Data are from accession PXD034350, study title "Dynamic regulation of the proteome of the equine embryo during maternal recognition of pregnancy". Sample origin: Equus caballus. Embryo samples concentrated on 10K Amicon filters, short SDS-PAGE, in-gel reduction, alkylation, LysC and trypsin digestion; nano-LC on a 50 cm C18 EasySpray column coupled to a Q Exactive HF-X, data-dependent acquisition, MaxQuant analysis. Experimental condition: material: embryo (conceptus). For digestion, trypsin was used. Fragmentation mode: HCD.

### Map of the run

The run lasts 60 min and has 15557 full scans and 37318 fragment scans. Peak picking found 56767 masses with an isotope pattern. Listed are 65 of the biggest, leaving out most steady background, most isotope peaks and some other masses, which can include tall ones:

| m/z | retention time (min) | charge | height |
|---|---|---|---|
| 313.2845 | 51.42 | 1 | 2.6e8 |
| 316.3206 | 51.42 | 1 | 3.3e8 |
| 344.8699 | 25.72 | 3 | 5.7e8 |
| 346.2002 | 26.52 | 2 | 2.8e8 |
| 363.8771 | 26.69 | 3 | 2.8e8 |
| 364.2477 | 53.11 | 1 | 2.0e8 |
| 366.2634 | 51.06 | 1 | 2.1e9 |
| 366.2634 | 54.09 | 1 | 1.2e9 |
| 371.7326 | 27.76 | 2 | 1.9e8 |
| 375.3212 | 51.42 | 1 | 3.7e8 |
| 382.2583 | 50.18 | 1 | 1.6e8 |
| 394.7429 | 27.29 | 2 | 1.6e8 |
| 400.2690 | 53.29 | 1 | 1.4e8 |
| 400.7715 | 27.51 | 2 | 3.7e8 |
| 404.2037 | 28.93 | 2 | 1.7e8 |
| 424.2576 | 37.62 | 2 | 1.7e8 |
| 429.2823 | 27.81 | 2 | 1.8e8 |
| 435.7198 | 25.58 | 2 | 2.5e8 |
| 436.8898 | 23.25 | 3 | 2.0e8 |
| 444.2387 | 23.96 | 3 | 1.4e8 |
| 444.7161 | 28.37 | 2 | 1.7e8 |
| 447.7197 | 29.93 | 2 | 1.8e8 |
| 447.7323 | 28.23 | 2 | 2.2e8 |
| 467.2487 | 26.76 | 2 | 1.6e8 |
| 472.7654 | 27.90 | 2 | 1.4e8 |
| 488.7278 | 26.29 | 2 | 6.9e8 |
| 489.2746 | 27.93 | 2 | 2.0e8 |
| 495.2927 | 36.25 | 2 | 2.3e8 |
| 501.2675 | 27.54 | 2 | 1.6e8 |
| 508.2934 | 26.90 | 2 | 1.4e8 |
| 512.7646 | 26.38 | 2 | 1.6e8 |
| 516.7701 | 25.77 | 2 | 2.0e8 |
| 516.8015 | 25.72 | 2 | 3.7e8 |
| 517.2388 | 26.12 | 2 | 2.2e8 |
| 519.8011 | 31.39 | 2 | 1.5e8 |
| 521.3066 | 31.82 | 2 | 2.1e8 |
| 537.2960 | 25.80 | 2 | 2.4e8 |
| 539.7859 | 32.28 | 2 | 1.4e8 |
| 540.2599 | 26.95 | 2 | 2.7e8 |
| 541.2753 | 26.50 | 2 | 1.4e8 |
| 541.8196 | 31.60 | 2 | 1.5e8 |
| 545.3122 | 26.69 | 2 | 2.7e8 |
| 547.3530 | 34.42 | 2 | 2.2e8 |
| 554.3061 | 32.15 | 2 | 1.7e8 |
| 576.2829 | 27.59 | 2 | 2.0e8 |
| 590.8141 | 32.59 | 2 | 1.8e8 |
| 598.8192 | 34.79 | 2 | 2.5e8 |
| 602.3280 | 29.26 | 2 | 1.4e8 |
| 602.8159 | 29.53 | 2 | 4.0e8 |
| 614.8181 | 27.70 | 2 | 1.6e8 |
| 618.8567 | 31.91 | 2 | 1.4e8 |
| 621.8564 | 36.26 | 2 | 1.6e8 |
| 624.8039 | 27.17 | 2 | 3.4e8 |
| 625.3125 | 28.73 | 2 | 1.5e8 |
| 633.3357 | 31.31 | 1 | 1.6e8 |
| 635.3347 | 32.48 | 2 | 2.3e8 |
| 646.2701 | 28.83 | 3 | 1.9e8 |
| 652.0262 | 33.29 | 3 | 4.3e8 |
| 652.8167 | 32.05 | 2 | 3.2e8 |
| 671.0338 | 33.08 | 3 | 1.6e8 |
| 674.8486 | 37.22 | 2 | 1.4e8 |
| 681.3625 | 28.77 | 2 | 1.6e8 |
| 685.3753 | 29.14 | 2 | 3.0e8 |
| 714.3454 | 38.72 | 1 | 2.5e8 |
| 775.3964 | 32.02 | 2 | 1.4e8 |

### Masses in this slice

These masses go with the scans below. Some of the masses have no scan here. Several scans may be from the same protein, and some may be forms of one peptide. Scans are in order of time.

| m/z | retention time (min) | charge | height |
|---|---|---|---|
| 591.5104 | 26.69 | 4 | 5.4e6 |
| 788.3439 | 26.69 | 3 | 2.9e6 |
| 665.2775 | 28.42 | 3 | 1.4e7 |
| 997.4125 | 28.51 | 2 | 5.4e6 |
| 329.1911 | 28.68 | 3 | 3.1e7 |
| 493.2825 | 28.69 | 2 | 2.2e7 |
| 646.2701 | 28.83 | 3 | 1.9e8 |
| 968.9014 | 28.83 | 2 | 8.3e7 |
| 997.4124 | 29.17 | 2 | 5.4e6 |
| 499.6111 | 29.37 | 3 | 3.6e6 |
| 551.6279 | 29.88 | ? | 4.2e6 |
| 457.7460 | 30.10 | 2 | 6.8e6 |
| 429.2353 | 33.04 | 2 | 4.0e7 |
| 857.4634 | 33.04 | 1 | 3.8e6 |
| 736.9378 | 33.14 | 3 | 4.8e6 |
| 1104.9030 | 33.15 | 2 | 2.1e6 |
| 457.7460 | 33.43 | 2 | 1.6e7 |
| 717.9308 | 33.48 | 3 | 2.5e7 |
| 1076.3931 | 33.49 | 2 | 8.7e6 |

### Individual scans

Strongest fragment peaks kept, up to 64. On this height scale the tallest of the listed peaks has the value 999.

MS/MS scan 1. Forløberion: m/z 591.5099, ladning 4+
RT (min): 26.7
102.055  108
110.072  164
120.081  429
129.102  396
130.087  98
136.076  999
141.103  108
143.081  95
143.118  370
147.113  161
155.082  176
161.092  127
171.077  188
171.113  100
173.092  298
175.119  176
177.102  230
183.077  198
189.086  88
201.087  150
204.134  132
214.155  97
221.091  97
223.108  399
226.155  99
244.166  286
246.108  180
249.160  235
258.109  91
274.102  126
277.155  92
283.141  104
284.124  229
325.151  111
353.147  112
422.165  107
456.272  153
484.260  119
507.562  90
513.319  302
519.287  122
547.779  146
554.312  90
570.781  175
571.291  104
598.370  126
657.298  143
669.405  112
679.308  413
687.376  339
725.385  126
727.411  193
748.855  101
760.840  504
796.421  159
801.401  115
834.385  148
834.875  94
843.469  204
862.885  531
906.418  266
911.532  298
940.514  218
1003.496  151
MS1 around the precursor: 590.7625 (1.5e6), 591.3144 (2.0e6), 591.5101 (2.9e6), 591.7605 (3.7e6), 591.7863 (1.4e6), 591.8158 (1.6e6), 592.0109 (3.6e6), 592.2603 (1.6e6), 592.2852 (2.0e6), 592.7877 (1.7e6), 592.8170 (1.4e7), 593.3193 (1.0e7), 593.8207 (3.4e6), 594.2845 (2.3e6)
Hits:
1. EATSSYGFYGC[+57.0215]HC[+57.0215]GVGGK[+57.0215]GSPK (70%)
Protein: Phospholipase A2 (PLA2G2A, A0A9L0RFD9), if the peptide is right
Fragment annotation:
147.113: y1
244.166: y2
687.376: y7
843.469: y9
1003.496: y10
570.781: y11^2
679.308: y13^2
760.840: y14^2
507.562: y14^3
862.885: y16^2
201.087: b2
129.102: y1-H2O
130.087: y1-NH3
226.155: y2-H2O
183.077: b2-H2O
284.124: b3-H2O
102.055: a1
173.092: a2
161.092: internal TS-CO
171.077: internal TS-H2O
189.086: internal TS
221.091: internal YG
110.072: imm H
120.081: imm F
136.076: imm Y

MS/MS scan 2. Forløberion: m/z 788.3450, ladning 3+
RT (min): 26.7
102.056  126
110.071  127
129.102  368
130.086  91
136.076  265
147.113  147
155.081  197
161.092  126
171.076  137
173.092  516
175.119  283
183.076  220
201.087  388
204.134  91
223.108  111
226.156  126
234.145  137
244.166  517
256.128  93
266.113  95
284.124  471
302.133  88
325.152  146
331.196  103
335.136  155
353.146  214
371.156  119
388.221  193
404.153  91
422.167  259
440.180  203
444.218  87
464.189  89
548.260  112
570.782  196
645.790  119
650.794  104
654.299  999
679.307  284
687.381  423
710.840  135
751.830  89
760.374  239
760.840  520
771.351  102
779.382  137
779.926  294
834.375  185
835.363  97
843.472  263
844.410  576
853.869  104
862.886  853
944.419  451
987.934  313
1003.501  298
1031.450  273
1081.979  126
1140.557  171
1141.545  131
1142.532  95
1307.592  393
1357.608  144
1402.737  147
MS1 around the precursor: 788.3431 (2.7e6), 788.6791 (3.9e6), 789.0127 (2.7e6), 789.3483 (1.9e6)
Hits:
1. EATSSYGFYGC[+57.0215]HC[+57.0215]GVGGK[+57.0215]GSPK (70%)
Protein: Phospholipase A2 (PLA2G2A, A0A9L0RFD9), if the peptide is right
Fragment annotation:
147.113: y1
244.166: y2
331.196: y3
388.221: y4
687.381: y7
843.472: y9
1003.501: y10
1140.557: y11
570.782: y11^2
650.794: y12^2
1357.608: y13
679.307: y13^2
760.840: y14^2
834.375: y15^2
862.886: y16^2
944.419: y17^2
987.934: y18^2
1031.450: y19^2
1081.979: y20^2
201.087: b2
302.133: b3
129.102: y1-H2O
130.086: y1-NH3
226.156: y2-H2O
751.830: y14-H2O^2
183.076: b2-H2O
284.124: b3-H2O
371.156: b4-H2O
102.056: a1
173.092: a2
110.071: imm H
136.076: imm Y

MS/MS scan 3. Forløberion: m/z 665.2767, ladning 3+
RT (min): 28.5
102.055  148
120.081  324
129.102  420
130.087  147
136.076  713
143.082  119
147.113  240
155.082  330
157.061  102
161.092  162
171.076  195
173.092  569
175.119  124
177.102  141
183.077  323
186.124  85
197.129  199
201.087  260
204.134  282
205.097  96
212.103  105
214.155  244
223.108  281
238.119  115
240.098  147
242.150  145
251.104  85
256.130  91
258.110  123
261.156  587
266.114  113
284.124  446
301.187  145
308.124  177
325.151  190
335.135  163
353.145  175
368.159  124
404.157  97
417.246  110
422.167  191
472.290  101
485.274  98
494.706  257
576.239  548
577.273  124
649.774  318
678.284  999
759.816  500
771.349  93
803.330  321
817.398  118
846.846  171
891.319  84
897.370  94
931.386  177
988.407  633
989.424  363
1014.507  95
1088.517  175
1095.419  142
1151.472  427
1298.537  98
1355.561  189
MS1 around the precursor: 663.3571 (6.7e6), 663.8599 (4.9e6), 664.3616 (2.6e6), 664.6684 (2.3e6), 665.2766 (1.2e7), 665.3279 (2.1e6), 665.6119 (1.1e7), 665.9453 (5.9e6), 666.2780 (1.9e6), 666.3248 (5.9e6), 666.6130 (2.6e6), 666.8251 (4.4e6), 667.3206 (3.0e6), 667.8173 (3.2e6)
Hits:
1. EATSSYGFYGC[+57.0215]H[+57.0215]C[+57.0215]GVGGK (90%)
Protein: Phospholipase A2 (PLA2G2A, A0A9L0RFD9)
Fragment annotation:
147.113: y1
204.134: y2
261.156: y3
417.246: y5
577.273: y6
771.349: y7
931.386: y8
988.407: y9
494.706: y9^2
1151.472: y10
576.239: y10^2
1298.537: y11
649.774: y11^2
1355.561: y12
678.284: y12^2
759.816: y13^2
803.330: y14^2
846.846: y15^2
897.370: y16^2
201.087: b2
129.102: y1-H2O
130.087: y1-NH3
186.124: y2-H2O
183.077: b2-H2O
284.124: b3-H2O
102.055: a1
173.092: a2
177.102: internal GF-CO
205.097: internal GF
223.108: internal SY-CO
251.104: internal SY
308.124: internal SYG
368.159: internal YGF
120.081: imm F
136.076: imm Y

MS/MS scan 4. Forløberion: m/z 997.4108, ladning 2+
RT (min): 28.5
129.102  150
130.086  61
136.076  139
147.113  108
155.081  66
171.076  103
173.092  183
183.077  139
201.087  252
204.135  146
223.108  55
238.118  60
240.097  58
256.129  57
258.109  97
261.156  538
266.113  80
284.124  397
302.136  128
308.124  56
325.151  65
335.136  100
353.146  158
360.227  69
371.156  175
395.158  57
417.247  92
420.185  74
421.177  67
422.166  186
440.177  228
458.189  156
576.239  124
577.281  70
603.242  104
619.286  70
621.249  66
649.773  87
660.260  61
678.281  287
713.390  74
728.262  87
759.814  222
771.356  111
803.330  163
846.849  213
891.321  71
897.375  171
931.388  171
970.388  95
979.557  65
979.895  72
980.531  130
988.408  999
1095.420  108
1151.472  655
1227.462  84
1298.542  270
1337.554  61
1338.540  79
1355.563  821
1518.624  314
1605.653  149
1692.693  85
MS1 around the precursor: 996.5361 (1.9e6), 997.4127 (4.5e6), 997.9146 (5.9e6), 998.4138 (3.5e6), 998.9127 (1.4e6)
Same neutral mass as scan 3, in a different charge state and at about the same time. Shared peaks include scan 3's y11, y11^2, y12, y12^2, y13^2, y14^2, y15^2 and y16^2.
Hits:
1. EATSSYGFYGC[+57.0215]H[+57.0215]C[+57.0215]GVGGK (90%)
Protein: Phospholipase A2 (PLA2G2A, A0A9L0RFD9)
Fragment annotation:
147.113: y1
204.135: y2
261.156: y3
360.227: y4
417.247: y5
577.281: y6
771.356: y7
931.388: y8
988.408: y9
1151.472: y10
576.239: y10^2
1298.542: y11
649.773: y11^2
1355.563: y12
678.281: y12^2
1518.624: y13
759.814: y13^2
1605.653: y14
803.330: y14^2
1692.693: y15
846.849: y15^2
897.375: y16^2
201.087: b2
302.136: b3
129.102: y1-H2O
130.086: y1-NH3
1338.540: y12-NH3
183.077: b2-H2O
284.124: b3-H2O
371.156: b4-H2O
458.189: b5-H2O
621.249: b6-H2O
173.092: a2
308.124: internal SYG
395.158: internal SSYG
136.076: imm Y

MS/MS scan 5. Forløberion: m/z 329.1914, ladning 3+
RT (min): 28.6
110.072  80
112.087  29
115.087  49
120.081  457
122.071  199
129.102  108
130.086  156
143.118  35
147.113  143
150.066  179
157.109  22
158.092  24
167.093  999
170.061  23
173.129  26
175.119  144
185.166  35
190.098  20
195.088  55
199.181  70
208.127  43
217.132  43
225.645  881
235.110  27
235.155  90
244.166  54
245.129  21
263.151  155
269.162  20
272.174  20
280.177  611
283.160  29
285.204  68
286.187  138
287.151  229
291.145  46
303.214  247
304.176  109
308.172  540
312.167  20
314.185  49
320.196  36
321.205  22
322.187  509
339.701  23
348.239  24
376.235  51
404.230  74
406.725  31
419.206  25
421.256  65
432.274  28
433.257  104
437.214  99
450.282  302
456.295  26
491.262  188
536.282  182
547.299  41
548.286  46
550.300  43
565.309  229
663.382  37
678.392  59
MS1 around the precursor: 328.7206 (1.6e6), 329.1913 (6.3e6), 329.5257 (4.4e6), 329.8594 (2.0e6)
Hits:
1. GHLLDFRK (99%)
Protein: Phospholipase A2 (PLA2G2A, A0A9L0RFD9)
Fragment annotation:
147.113: y1
303.214: y2
450.282: y3
225.645: y3^2
565.309: y4
283.160: y4^2
678.392: y5
339.701: y5^2
195.088: b2
308.172: b3
421.256: b4
536.282: b5
129.102: y1-H2O
130.086: y1-NH3
285.204: y2-H2O
286.187: y2-NH3
432.274: y3-H2O
433.257: y3-NH3
217.132: y3-NH3^2
547.299: y4-H2O
548.286: y4-NH3
167.093: a2
280.177: a3
304.176: internal FR
419.206: internal DFR
110.072: imm H
112.087: imm R-NH3
120.081: imm F

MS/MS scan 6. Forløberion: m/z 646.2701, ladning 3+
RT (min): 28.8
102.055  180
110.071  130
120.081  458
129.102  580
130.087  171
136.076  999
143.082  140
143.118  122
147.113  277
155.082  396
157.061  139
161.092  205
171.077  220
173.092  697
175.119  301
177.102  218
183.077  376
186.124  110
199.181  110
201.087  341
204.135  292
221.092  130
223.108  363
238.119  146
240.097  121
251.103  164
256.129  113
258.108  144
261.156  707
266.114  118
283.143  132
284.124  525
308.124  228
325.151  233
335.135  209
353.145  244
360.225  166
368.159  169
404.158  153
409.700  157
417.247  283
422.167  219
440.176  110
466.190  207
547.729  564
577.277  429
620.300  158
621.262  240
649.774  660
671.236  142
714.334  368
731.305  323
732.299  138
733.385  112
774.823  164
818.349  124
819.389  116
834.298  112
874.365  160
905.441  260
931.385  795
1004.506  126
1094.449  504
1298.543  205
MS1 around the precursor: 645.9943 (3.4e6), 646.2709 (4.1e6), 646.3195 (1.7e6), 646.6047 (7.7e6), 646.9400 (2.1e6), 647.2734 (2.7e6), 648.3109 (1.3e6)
Against scan 4, this peptide measures about 57.02 Da lighter. Recurring here: that scan's b2, y1, y2, y3, y4, y5 and y6. Moved by the same mass, divided by the ion's charge: scan 4's y7 to 714.334, y8 to 874.365, y9 to 931.385, y10 to 1094.449, y10^2 to 547.729.
Hits:
1. EATSSYGFYGC[+57.0215]HC[+57.0215]GVGGK (99%)
Protein: Phospholipase A2 (PLA2G2A, A0A9L0RFD9)
Fragment annotation:
147.113: y1
204.135: y2
261.156: y3
360.225: y4
417.247: y5
577.277: y6
714.334: y7
874.365: y8
931.385: y9
1094.449: y10
547.729: y10^2
621.262: y11^2
1298.543: y12
649.774: y12^2
731.305: y13^2
774.823: y14^2
201.087: b2
129.102: y1-H2O
130.087: y1-NH3
186.124: y2-H2O
183.077: b2-H2O
284.124: b3-H2O
102.055: a1
173.092: a2
221.092: internal YG
223.108: internal SY-CO
251.103: internal SY
308.124: internal SYG
368.159: internal YGF
110.071: imm H
120.081: imm F
136.076: imm Y

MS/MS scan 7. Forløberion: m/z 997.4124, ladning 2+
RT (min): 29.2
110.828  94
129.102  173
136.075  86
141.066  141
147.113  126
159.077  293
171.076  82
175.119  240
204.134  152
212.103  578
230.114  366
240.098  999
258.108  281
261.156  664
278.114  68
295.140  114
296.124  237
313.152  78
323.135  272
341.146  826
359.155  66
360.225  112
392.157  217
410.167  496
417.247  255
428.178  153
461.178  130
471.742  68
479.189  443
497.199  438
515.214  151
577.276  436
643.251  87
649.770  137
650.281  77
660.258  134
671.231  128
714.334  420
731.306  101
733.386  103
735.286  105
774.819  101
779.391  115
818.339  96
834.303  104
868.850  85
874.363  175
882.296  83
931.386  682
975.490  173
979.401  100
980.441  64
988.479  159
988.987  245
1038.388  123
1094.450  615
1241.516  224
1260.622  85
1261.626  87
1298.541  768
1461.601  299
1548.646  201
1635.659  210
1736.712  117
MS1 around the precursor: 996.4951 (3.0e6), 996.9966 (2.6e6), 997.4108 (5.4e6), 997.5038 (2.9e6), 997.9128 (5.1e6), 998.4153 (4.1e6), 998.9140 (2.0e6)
Same neutral mass as scan 3, in a different charge state. A modification may sit on another residue here, which would move the fragments between the two sites. Shared peaks include that scan's y1, y2, y3, y5 and y6.
Hits:
1. E[+57.0215]ATSSYGFYGC[+57.0215]HC[+57.0215]GVGGK (50%)
2. [+57.0215]-EATSSYGFYGC[+57.0215]HC[+57.0215]GVGGK (20%)
Protein: Phospholipase A2 (PLA2G2A, A0A9L0RFD9), if the peptide is right
Fragment annotation (top candidate):
147.113: y1
204.134: y2
261.156: y3
360.225: y4
417.247: y5
577.276: y6
714.334: y7
874.363: y8
931.386: y9
1094.450: y10
1241.516: y11
1298.541: y12
649.770: y12^2
1461.601: y13
731.306: y13^2
1548.646: y14
774.819: y14^2
1635.659: y15
818.339: y15^2
1736.712: y16
258.108: b2
359.155: b3
129.102: y1-H2O
240.098: b2-H2O
341.146: b3-H2O
428.178: b4-H2O
515.214: b5-H2O
159.077: a1
230.114: a2
136.075: imm Y

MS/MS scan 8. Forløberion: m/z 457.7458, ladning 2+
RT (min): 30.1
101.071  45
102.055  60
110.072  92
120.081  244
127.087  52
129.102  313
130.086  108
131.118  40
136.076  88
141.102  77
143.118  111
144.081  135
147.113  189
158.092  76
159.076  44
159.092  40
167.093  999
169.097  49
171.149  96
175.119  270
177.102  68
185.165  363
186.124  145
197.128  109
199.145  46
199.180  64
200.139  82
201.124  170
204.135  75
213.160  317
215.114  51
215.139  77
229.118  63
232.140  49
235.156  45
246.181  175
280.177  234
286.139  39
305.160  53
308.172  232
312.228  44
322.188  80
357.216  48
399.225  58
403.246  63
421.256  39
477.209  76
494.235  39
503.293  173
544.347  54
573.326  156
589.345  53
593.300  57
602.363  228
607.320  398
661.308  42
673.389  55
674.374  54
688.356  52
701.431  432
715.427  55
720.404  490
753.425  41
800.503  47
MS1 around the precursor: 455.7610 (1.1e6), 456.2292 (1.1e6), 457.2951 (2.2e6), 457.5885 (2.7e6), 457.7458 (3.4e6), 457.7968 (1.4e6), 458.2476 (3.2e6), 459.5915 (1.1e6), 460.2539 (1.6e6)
Compared with scan 5, the neutral mass is about 71.08 Da lighter. Recurring here: scan 5's b3 and b4. Shifted by that mass: that scan's y4 to 494.235 (y3 here), y5 to 607.320 (y4 here).
Hits:
1. GHLLD[+57.0215]FR (90%)
Protein: Phospholipase A2 (PLA2G2A, A0A9L0RFD9)
Fragment annotation:
175.119: y1
322.188: y2
494.235: y3
607.320: y4
720.404: y5
308.172: b3
421.256: b4
593.300: b5
158.092: y1-NH3
305.160: y2-NH3
477.209: y3-NH3
403.246: b4-H2O
167.093: a2
280.177: a3
286.139: internal LD[+57.0215]
399.225: internal LLD[+57.0215]
110.072: imm H
120.081: imm F

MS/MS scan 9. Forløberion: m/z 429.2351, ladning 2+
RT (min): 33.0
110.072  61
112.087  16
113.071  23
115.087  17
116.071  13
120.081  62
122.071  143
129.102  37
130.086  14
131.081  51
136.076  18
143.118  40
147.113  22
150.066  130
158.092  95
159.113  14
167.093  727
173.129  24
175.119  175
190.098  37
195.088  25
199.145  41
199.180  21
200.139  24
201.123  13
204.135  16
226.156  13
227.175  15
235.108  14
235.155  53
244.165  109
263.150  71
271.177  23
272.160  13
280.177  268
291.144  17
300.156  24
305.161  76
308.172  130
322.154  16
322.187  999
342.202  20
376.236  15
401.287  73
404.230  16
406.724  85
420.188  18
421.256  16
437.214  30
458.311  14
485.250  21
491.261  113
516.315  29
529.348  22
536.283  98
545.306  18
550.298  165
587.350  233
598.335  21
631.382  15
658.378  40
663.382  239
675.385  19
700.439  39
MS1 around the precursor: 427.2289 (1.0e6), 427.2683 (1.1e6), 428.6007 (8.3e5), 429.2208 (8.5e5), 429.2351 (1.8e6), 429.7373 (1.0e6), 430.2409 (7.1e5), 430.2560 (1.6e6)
Relative to scan 8, the neutral mass is about 57.02 Da lighter. Recurring here: that scan's b3, b4, y1 and y2. Moved by the same mass: scan 8's b5 to 536.283, y3 to 437.214, y4 to 550.298, y5 to 663.382.
Hits:
1. GHLLDFR (95%)
Protein: Phospholipase A2 (PLA2G2A, A0A9L0RFD9)
Fragment annotation:
175.119: y1
322.187: y2
437.214: y3
550.298: y4
663.382: y5
195.088: b2
308.172: b3
421.256: b4
536.283: b5
158.092: y1-NH3
305.161: y2-NH3
420.188: y3-NH3
167.093: a2
280.177: a3
199.180: internal LL-CO
227.175: internal LL
342.202: internal LLD
110.072: imm H
112.087: imm R-NH3
120.081: imm F

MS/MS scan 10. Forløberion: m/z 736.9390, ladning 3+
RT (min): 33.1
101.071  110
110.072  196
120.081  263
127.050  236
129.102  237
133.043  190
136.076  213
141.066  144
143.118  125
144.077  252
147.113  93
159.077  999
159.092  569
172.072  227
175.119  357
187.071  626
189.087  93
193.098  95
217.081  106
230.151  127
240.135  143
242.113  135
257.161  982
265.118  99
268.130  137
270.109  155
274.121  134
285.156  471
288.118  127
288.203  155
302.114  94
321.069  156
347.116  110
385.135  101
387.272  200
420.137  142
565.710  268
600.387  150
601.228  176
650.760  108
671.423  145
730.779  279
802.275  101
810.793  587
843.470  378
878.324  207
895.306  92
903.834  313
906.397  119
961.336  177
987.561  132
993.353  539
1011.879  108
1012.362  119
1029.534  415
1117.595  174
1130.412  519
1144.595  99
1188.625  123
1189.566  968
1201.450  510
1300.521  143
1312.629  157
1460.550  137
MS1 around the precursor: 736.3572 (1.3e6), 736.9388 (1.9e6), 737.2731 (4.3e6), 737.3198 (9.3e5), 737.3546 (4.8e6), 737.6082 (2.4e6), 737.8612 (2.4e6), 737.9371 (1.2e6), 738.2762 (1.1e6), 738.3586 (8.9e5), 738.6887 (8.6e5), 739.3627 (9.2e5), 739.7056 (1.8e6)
Hits:
1. DATDWC[+57.0215]C[+57.0215]VAHD[+57.0215]C[+57.0215]C[+57.0215]YYR (30%)
Protein: Phospholipase A2 (PLA2G2A, A0A9L0RFD9), if the peptide is right
Fragment annotation:
175.119: y1
993.353: y6
1130.412: y7
565.710: y7^2
1201.450: y8
601.228: y8^2
1300.521: y9
650.760: y9^2
1460.550: y10
730.779: y10^2
810.793: y11^2
903.834: y12^2
1011.879: y14^2
187.071: b2
288.118: b3
802.275: y11-NH3^2
270.109: b3-H2O
385.135: b4-H2O
159.077: a2
189.087: internal TD-CO
217.081: internal TD
274.121: internal DW-CO
302.114: internal DW
321.069: internal C[+57.0215]C[+57.0215]
347.116: internal WC[+57.0215]
420.137: internal C[+57.0215]C[+57.0215]V
110.072: imm H
133.043: imm C(cam)
136.076: imm Y
159.092: imm W

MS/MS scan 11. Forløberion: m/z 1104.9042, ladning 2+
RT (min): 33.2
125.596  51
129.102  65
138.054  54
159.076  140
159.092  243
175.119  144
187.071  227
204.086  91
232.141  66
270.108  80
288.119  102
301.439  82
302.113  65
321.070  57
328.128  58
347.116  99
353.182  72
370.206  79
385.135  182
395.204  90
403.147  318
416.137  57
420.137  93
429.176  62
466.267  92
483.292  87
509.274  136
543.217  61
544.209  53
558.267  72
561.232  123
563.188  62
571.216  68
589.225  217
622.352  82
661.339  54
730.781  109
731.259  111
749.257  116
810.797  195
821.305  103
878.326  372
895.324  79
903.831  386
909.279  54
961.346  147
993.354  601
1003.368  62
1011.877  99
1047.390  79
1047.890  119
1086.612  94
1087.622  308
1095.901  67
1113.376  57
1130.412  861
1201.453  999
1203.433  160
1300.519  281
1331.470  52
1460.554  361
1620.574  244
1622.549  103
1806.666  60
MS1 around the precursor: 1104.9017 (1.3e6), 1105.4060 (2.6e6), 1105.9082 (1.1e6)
Hits: unknown

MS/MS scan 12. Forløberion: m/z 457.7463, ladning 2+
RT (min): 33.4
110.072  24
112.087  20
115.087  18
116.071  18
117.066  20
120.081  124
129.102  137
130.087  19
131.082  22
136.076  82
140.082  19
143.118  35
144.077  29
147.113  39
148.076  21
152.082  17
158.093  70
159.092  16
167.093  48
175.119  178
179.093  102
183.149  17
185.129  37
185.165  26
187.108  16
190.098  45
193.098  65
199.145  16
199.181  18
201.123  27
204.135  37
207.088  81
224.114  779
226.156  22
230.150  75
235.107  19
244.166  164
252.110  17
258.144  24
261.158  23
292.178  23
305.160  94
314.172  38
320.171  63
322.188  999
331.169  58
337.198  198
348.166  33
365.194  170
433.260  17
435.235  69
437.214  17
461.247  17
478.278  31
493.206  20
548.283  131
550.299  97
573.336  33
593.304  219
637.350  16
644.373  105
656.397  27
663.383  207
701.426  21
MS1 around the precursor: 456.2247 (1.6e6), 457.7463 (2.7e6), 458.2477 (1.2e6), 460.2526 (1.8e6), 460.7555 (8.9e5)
The same precursor as scan 8, but 3 min later. A modification may sit on another residue here, which would move the fragments between the two sites. Shared peaks include scan 8's b5, y1 and y2.
Hits:
1. [+57.0215]-GHLLDFR (65%)
Protein: Phospholipase A2 (PLA2G2A, A0A9L0RFD9), if the peptide is right
Fragment annotation:
175.119: y1
322.188: y2
437.214: y3
550.299: y4
663.383: y5
252.110: b2
365.194: b3
478.278: b4
593.304: b5
158.093: y1-NH3
305.160: y2-NH3
224.114: a2
337.198: a3
110.072: imm H
112.087: imm R-NH3
120.081: imm F

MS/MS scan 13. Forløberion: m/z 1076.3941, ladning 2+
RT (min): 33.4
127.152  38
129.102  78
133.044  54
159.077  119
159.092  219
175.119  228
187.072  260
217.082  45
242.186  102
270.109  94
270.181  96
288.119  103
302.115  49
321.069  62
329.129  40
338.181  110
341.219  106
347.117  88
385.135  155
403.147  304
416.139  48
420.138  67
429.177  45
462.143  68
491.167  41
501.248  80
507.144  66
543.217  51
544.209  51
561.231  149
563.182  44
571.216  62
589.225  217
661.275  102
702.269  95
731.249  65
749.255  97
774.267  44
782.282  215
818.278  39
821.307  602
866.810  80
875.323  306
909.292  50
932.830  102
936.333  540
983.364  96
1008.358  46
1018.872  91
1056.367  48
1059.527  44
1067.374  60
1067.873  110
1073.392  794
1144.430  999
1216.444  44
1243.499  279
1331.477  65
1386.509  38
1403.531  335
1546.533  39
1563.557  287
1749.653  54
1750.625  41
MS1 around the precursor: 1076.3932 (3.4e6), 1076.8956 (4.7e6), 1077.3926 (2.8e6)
Hits:
1. DATDWC[+57.0215]C[+57.0215]VAHDC[+57.0215]C[+57.0215]YYR (99%)
Protein: Phospholipase A2 (PLA2G2A, A0A9L0RFD9)
Fragment annotation:
175.119: y1
338.181: y2
501.248: y3
661.275: y4
821.307: y5
936.333: y6
1073.392: y7
1144.430: y8
1243.499: y9
1403.531: y10
702.269: y10^2
1563.557: y11
782.282: y11^2
1749.653: y12
875.323: y12^2
932.830: y13^2
983.364: y14^2
1018.872: y15^2
187.072: b2
288.119: b3
403.147: b4
589.225: b5
749.255: b6
909.292: b7
1008.358: b8
1216.444: b10
1331.477: b11
1056.367: y7-NH3
1386.509: y10-NH3
1546.533: y11-NH3
866.810: y12-NH3^2
270.109: b3-H2O
385.135: b4-H2O
571.216: b5-H2O
731.249: b6-H2O
159.077: a2
561.231: a5
1067.873: parent-NH3^2
217.082: internal TD
302.115: internal DW
321.069: internal C[+57.0215]C[+57.0215]
347.117: internal WC[+57.0215]
420.138: internal C[+57.0215]C[+57.0215]V
462.143: internal DWC[+57.0215]
507.144: internal WC[+57.0215]C[+57.0215]
133.044: imm C(cam)
159.092: imm W

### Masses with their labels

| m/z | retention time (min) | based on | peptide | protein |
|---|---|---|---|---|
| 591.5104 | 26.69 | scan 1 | EATSSYGFYGC[+57.0215]HC[+57.0215]GVGGK[+57.0215]GSPK (uncertain) | PLA2G2A, if the peptide is right |
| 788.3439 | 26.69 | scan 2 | EATSSYGFYGC[+57.0215]HC[+57.0215]GVGGK[+57.0215]GSPK (uncertain) | PLA2G2A, if the peptide is right |
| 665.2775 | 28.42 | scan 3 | EATSSYGFYGC[+57.0215]H[+57.0215]C[+57.0215]GVGGK | PLA2G2A |
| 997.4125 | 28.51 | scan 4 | EATSSYGFYGC[+57.0215]H[+57.0215]C[+57.0215]GVGGK | PLA2G2A |
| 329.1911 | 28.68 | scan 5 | GHLLDFRK | PLA2G2A |
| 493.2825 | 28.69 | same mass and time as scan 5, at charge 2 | GHLLDFRK | PLA2G2A |
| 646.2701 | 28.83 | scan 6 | EATSSYGFYGC[+57.0215]HC[+57.0215]GVGGK | PLA2G2A |
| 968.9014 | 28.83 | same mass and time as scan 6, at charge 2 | EATSSYGFYGC[+57.0215]HC[+57.0215]GVGGK | PLA2G2A |
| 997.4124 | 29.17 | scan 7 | E[+57.0215]ATSSYGFYGC[+57.0215]HC[+57.0215]GVGGK (uncertain) | PLA2G2A, if the peptide is right |
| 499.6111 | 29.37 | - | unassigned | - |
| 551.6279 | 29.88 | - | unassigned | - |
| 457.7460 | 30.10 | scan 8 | GHLLD[+57.0215]FR | PLA2G2A |
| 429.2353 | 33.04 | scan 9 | GHLLDFR | PLA2G2A |
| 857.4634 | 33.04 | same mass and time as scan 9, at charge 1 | GHLLDFR | PLA2G2A |
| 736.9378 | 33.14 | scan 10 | DATDWC[+57.0215]C[+57.0215]VAHD[+57.0215]C[+57.0215]C[+57.0215]YYR (only a guess) | PLA2G2A, if the peptide is right |
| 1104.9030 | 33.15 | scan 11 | unassigned | - |
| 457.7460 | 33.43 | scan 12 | [+57.0215]-GHLLDFR (uncertain) | PLA2G2A, if the peptide is right |
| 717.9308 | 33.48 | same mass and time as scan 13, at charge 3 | DATDWC[+57.0215]C[+57.0215]VAHDC[+57.0215]C[+57.0215]YYR | PLA2G2A |
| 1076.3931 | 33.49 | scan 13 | DATDWC[+57.0215]C[+57.0215]VAHDC[+57.0215]C[+57.0215]YYR | PLA2G2A |

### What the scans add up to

- Scans 3, 4, 5, 6, 8, 9 and 13: 4 peptides of Phospholipase A2 (PLA2G2A, A0A9L0RFD9). These scans cover residues 116-123, 132-149 and 154-169 of its 240 residues. Scans 1, 2, 7, 10 and 12 may belong here too.